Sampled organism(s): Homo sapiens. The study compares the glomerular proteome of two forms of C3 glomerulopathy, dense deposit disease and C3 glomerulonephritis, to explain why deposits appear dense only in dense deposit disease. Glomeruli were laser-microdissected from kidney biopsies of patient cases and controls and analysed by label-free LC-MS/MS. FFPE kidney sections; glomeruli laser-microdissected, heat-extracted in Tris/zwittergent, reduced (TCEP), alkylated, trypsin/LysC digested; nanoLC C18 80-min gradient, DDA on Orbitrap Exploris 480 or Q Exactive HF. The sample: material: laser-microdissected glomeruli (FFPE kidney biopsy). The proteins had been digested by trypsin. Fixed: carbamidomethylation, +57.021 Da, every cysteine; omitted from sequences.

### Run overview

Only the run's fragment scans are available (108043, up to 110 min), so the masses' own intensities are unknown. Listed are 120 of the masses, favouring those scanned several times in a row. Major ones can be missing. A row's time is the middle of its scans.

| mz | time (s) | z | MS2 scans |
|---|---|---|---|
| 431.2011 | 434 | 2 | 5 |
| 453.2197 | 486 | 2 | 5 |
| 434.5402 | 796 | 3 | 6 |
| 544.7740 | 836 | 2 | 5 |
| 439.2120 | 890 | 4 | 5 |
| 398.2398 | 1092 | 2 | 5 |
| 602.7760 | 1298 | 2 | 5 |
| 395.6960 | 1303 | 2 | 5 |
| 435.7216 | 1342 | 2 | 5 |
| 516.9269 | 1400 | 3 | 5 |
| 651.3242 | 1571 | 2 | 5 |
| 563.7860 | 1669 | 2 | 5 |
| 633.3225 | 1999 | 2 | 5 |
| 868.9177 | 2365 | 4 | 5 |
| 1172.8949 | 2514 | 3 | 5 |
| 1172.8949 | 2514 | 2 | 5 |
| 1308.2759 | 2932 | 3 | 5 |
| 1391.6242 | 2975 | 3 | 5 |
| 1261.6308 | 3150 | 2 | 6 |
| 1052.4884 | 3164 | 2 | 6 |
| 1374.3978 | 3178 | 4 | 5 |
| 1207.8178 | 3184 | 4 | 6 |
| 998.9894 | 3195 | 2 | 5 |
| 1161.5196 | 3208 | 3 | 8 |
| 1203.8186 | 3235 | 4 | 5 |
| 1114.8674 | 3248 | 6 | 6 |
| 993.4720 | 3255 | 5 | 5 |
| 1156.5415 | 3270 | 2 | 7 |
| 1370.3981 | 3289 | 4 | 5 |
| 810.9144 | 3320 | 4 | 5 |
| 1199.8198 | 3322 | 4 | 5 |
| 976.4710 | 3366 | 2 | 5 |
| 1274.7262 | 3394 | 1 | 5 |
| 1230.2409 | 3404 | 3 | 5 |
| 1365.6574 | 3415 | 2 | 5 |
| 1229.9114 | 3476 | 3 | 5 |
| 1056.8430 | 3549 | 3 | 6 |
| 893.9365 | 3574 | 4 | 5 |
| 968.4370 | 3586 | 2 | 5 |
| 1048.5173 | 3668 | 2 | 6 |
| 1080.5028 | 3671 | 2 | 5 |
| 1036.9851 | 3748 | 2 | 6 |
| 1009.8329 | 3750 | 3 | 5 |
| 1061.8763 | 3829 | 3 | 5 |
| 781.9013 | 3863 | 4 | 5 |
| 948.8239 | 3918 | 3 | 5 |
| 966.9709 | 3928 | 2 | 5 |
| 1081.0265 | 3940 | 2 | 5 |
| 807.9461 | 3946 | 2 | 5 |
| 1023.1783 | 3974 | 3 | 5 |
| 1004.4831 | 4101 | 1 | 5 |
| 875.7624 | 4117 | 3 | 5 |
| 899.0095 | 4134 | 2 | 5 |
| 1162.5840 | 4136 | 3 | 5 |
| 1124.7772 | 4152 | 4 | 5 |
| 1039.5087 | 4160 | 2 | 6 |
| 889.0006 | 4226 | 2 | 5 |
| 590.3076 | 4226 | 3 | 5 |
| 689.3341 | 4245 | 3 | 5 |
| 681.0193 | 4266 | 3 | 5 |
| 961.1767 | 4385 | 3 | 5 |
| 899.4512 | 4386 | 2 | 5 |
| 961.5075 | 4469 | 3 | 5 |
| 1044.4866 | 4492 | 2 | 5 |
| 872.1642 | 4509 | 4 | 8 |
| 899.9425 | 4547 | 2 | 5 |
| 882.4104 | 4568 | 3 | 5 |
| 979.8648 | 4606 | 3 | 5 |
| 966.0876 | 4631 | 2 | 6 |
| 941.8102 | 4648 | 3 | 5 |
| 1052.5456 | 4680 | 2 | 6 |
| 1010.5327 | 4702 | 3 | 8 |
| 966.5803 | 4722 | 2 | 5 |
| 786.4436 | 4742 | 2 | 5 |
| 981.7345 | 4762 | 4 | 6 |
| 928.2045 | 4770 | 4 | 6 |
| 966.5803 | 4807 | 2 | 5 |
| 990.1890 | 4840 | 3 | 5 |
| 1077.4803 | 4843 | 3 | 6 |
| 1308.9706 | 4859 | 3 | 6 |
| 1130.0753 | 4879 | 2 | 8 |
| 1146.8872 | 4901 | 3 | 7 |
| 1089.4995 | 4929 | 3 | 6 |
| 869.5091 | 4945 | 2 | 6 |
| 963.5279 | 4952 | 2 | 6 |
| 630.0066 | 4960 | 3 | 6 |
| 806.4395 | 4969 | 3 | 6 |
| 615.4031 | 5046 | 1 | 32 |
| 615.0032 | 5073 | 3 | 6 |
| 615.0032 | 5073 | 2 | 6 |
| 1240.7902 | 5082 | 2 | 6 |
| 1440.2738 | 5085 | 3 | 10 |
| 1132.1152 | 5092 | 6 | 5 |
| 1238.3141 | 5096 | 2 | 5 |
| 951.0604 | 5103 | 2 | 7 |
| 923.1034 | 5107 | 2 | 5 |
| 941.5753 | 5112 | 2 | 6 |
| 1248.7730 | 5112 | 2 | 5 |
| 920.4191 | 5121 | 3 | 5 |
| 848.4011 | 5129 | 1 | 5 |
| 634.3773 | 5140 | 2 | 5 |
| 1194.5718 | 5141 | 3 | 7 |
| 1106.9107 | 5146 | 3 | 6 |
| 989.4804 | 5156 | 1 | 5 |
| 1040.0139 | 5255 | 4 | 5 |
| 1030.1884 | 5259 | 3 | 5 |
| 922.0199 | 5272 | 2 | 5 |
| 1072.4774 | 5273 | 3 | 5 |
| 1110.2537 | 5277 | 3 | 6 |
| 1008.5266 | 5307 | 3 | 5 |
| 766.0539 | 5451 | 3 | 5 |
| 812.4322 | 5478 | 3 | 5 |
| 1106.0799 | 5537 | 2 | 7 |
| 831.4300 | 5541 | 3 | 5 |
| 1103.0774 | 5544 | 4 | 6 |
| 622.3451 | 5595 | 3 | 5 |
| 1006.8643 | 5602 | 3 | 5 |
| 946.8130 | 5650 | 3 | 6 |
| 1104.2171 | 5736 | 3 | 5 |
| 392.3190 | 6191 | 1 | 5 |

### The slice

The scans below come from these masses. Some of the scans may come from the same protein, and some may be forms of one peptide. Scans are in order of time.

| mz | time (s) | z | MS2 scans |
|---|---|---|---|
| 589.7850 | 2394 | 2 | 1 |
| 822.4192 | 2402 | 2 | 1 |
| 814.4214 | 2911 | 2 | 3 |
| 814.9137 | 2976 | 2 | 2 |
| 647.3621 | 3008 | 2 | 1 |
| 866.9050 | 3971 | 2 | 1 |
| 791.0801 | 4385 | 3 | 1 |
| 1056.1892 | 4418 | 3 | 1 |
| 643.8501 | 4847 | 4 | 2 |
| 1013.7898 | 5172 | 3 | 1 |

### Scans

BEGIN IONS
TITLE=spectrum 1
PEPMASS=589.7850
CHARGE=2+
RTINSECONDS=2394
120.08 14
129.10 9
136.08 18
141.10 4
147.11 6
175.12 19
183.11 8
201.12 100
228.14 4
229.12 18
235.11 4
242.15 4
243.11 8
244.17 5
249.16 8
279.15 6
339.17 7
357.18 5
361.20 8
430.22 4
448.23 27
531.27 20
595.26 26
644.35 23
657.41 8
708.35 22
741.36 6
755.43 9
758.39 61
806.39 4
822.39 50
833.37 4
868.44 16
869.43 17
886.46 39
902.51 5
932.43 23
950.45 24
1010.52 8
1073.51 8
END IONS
Peptide matches: {"DLQNLM(ox)SWR": "99%"}
Labelled peaks:
a2: 201.12
y6-CH4SO: 758.39
y6: 822.39
y7-CH4SO: 886.46
y3: 448.23
y4: 595.26
y7: 950.45
y7-H2O: 932.43
y5-CH4SO: 644.35
y5: 708.35
y4-CH4SO: 531.27
y1: 175.12
b2: 229.12
y2: 361.20
internal QN: 243.11
b3-H2O: 339.17
b3: 357.18
internal NL: 228.14
y3-H2O: 430.22
internal LQ: 242.15

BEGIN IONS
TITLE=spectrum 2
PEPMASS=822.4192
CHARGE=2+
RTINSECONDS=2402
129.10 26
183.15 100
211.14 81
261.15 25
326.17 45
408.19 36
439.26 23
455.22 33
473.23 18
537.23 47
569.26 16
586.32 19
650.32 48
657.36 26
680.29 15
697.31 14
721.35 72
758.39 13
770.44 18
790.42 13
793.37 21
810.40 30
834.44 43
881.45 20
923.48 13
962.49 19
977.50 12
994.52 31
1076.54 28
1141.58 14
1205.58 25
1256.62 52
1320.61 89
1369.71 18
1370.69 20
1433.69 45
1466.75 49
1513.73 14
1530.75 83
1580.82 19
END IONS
Peptide matches: {"LPIDENQLALEM(ox)NK": "99%"}
Labelled peaks:
a2: 183.15
y11: 1320.61
y13: 1530.75
b2: 211.14
y6: 721.35
y11-CH4SO: 1256.62
y13-CH4SO: 1466.75
y5: 650.32
y4: 537.23
y12: 1433.69
internal PID: 326.17
y7: 834.44
y3: 408.19
internal PIDE: 455.22
b9: 994.52
b7: 810.40
y9: 1076.54
y6-CH4SO: 657.36
y1-H2O: 129.10
y10: 1205.58
y2: 261.15
b4: 439.26
b7-NH3: 793.37
y5-CH4SO: 586.32
y8: 962.49
y8-NH3++: 473.23
y7-CH4SO: 770.44
y13-NH3: 1513.73
y10-CH4SO: 1141.58
b8: 923.48
p-CH4SO++: 790.42
b9-NH3: 977.50

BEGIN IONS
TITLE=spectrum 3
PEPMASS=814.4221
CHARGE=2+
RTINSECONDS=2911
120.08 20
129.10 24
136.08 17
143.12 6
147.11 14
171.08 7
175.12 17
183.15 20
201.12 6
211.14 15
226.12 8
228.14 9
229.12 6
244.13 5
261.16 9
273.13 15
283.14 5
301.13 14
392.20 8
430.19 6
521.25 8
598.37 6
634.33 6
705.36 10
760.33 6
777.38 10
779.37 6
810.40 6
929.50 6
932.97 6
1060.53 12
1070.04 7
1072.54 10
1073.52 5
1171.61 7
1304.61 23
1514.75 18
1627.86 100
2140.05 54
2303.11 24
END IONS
Against scan 2, this peptide measures about 15.99 Da lighter. Recurring here: that scan's b2, b7 and y2. Moved by the same mass: that scan's y3 to 392.20, y4 to 521.25, y5 to 634.33, y6 to 705.36, y11 to 1304.61.
Peptide matches: {"LPIDENQLALEMNK": "99%"}
Labelled peaks:
y1-H2O: 129.10
y11: 1304.61
a2: 183.15
y13: 1514.75
b2: 211.14
y1: 147.11
y6: 705.36
y2: 261.16
y4: 521.25
y3: 392.20
y5: 634.33
b7: 810.40
y2-NH3: 244.13

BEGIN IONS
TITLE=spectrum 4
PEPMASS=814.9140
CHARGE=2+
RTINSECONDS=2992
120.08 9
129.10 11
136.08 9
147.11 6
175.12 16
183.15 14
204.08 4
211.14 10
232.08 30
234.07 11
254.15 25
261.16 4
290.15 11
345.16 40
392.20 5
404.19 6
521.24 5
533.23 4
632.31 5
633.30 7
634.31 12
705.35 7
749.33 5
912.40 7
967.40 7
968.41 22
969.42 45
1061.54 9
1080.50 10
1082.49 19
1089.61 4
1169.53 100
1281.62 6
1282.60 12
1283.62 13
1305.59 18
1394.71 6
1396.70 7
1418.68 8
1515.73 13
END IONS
Relative to scan 3, the neutral mass is about 0.98 Da heavier. Shared peaks include that scan's b2, y1, y2, y3, y4 and y6. Shifted by that mass: scan 3's y11 to 1305.59, y13 to 1515.73.
Peptide matches: {"LPIDEN(deam)QLALEMNK": "55%", "LPIDENQ(deam)LALEMNK": "40%"}
Labelled peaks (best match):
y11: 1305.59
a2: 183.15
y13: 1515.73
y5: 634.31
y1-H2O: 129.10
b2: 211.14
y9: 1061.54
y12: 1418.68
y6: 705.35
y1: 147.11
y3: 392.20
y4: 521.24
y2: 261.16

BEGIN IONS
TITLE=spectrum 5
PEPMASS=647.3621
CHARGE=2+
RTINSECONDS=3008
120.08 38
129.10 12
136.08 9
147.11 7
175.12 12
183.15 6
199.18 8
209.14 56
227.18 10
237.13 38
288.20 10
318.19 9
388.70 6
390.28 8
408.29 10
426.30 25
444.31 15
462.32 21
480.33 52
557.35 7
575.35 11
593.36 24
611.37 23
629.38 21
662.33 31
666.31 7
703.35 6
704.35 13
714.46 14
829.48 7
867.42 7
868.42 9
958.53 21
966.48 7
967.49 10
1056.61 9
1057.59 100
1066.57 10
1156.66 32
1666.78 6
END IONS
Peptide matches: {"HVVEDLIAQ(deam)IR": "95%"}
Labelled peaks:
y9: 1057.59
a2: 209.14
b2: 237.13
y10: 1156.66
y8: 958.53
y6: 714.46
y1: 175.12
y2: 288.20
internal LI: 227.18
b3-H2O: 318.19
internal LI-CO: 199.18
y7: 829.48

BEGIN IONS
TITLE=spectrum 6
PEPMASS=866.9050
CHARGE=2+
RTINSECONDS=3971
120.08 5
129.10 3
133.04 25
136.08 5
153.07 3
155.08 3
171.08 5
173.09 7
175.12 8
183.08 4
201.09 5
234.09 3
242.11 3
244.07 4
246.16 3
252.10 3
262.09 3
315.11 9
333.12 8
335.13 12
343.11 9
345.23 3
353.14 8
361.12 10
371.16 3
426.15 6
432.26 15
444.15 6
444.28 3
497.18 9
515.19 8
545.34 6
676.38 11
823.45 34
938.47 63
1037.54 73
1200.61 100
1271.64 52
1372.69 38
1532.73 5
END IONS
Peptide matches: {"EACTAYVDFMISVAR": "99%"}
Labelled peaks:
y10: 1200.61
y9: 1037.54
y8: 938.47
y11: 1271.64
y12: 1372.69
y7: 823.45
Imm-C(cam): 133.04
y4: 432.26
y6: 676.38
b3: 361.12
b3-H2O: 343.11
b5-H2O: 515.19
a3: 333.12
y1: 175.12
a2: 173.09
b4-H2O: 444.15
y5: 545.34
Imm-F: 120.08
b2: 201.09
y13: 1532.73
Imm-Y: 136.08
internal CT-H2O: 244.07
b2-H2O: 183.08
internal CT: 262.09
y2: 246.16
y3: 345.23
internal CT-CO: 234.09

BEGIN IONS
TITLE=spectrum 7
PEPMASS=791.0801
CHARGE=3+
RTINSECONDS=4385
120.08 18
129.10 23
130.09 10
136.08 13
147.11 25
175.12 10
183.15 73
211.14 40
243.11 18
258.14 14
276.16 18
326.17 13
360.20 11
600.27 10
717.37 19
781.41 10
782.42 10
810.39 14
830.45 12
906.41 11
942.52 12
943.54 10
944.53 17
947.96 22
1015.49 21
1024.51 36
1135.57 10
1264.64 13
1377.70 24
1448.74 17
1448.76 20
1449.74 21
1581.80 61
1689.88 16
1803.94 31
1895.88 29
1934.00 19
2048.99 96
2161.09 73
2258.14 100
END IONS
Compared with scan 3, this peptide measures about 743.39 Da heavier. Recurring here: that scan's b2, b7 and y1. Moved by the same mass: that scan's y3 to 1135.57 (y9 here), y4 to 1264.64 (y10 here), y5 to 1377.70 (y11 here), y6 to 1448.74 (y12 here), y13 to 2258.14 (y19 here).
Peptide matches: {"LPIDENQLALEMNK(me)VMELEK": "60%", "LPIDENQLALEMNKVME(me)LEK": "15%"}
Labelled peaks (best match):
y19: 2258.14
a2: 183.15
y18: 2161.09
b2: 211.14
y17++: 1024.51
y15: 1803.94
y1: 147.11
y11: 1377.70
y1-H2O: 129.10
y12 M+1: 1449.74
y17-H2O++: 1015.49
internal NQ: 243.11
y2: 276.16
y12: 1448.74
y14: 1689.88
b7: 810.39
y2-H2O: 258.14
y10: 1264.64
internal PID: 326.17
y1-NH3: 130.09
y9: 1135.57
y13++: 781.41

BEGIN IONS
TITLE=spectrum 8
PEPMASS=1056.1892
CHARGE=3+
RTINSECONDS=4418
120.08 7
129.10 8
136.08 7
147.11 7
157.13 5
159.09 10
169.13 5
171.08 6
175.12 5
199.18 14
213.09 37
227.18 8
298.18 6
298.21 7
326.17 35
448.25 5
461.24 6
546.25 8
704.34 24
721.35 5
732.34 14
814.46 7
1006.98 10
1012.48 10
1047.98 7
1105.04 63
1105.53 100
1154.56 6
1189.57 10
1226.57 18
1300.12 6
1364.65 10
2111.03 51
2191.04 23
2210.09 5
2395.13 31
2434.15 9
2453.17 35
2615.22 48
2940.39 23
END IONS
Peptide matches: {"LLPDIYGWPVATENWEQK(me)YGASWTAEK": "25%", "LLPDIYGWPVATE(me)NWEQKYGASWTAEK": "5%", "LLPDIYGWPVATENWE(me)QKYGASWTAEK": "5%"}
Labelled peaks (best match):
y19++ M+1: 1105.53
y19++: 1105.04
y22: 2615.22
internal PD: 213.09
internal LPD: 326.17
y20: 2395.13
y19-H2O: 2191.04
y25: 2940.39
y21++: 1226.57
a2: 199.18
internal PDIYGW: 732.34
y23++: 1364.65
y20-NH3++: 1189.57
Imm-W: 159.09
y17++: 1006.98
y9: 1012.48
y21-H2O: 2434.15
y1-H2O: 129.10
b2: 227.18
y1: 147.11
Imm-Y: 136.08
y18-NH3++: 1047.98
y6: 721.35
y4: 448.25

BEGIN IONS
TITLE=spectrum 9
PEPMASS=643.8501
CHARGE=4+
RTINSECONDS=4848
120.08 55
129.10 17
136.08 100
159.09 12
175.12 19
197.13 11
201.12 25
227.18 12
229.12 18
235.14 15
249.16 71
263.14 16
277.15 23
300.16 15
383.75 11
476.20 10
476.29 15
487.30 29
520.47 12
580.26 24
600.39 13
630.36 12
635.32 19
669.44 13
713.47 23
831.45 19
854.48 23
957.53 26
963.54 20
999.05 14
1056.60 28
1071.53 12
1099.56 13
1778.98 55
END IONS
Peptide matches: {"LYVEAAFAGESK(me)HVVEDLIAQIR": "70%", "LYVEAAFAGE(me)SKHVVEDLIAQIR": "20%"}
Labelled peaks (best match):
Imm-Y: 136.08
a2: 249.16
y16: 1778.98
Imm-F: 120.08
y4: 487.30
y9: 1056.60
y8: 957.53
internal VE-CO: 201.12
b2: 277.15
y15++: 854.48
y6: 713.47
y17++: 963.54
y1: 175.12
internal VE: 229.12
internal YV: 263.14
internal YV-CO: 235.14
internal VEA: 300.16
y18++: 999.05
y5: 600.39

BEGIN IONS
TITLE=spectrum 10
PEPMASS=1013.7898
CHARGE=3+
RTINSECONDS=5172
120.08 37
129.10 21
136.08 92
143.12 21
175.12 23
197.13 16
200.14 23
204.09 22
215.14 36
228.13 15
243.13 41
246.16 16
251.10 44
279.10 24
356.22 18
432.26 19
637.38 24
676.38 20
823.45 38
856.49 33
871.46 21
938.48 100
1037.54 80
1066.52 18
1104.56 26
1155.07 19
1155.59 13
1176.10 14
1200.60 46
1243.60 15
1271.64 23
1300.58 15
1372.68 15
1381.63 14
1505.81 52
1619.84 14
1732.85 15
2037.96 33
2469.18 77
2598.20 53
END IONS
Compared with scan 6, this peptide measures about 1306.55 Da heavier. The peaks in common include scan 6's y4, y6, y7, y8, y9, y10, y11 and y12.
Peptide matches: {"DYYECTGIYK(me)EACTAYVDFMISVAR": "65%", "DYYECTGIYKE(me)ACTAYVDFMISVAR": "20%"}
Labelled peaks (best match):
y8: 938.48
Imm-Y: 136.08
y9: 1037.54
y21: 2469.18
y22: 2598.20
y10: 1200.60
a2: 251.10
y7: 823.45
Imm-F: 120.08
y17: 2037.96
y19++: 1104.56
b2: 279.10
y11: 1271.64
y1: 175.12
y6: 676.38
y20++: 1155.07
y4: 432.26
y2: 246.16
y12: 1372.68

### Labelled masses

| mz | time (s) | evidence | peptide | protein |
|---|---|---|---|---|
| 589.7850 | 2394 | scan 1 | DLQNLM(ox)SWR | MME |
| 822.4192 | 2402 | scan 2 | LPIDENQLALEM(ox)NK | MME |
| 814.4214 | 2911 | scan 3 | LPIDENQLALEMNK | MME |
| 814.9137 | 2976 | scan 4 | LPIDEN(deam)QLALEMNK (site uncertain) | MME |
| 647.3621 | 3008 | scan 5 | HVVEDLIAQ(deam)IR | MME |
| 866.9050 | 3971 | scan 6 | EACTAYVDFMISVAR | MME |
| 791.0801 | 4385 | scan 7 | LPIDENQLALEMNK(me)VMELEK (uncertain) | MME, if the peptide is right |
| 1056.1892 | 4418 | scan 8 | LLPDIYGWPVATENWEQK(me)YGASWTAEK (only a guess) | MME, if the peptide is right |
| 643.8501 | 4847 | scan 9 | LYVEAAFAGESK(me)HVVEDLIAQIR (site uncertain) | MME |
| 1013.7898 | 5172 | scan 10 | DYYECTGIYK(me)EACTAYVDFMISVAR (site uncertain) | MME |

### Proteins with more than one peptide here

- Scans 1, 2, 3, 4, 5, 6, 9 and 10: 6 peptides of Neprilysin (MME, P08473). These scans cover residues 230-254, 262-275, 366-374 and 426-448 of its 750 residues. Scans 7 and 8 may belong here too.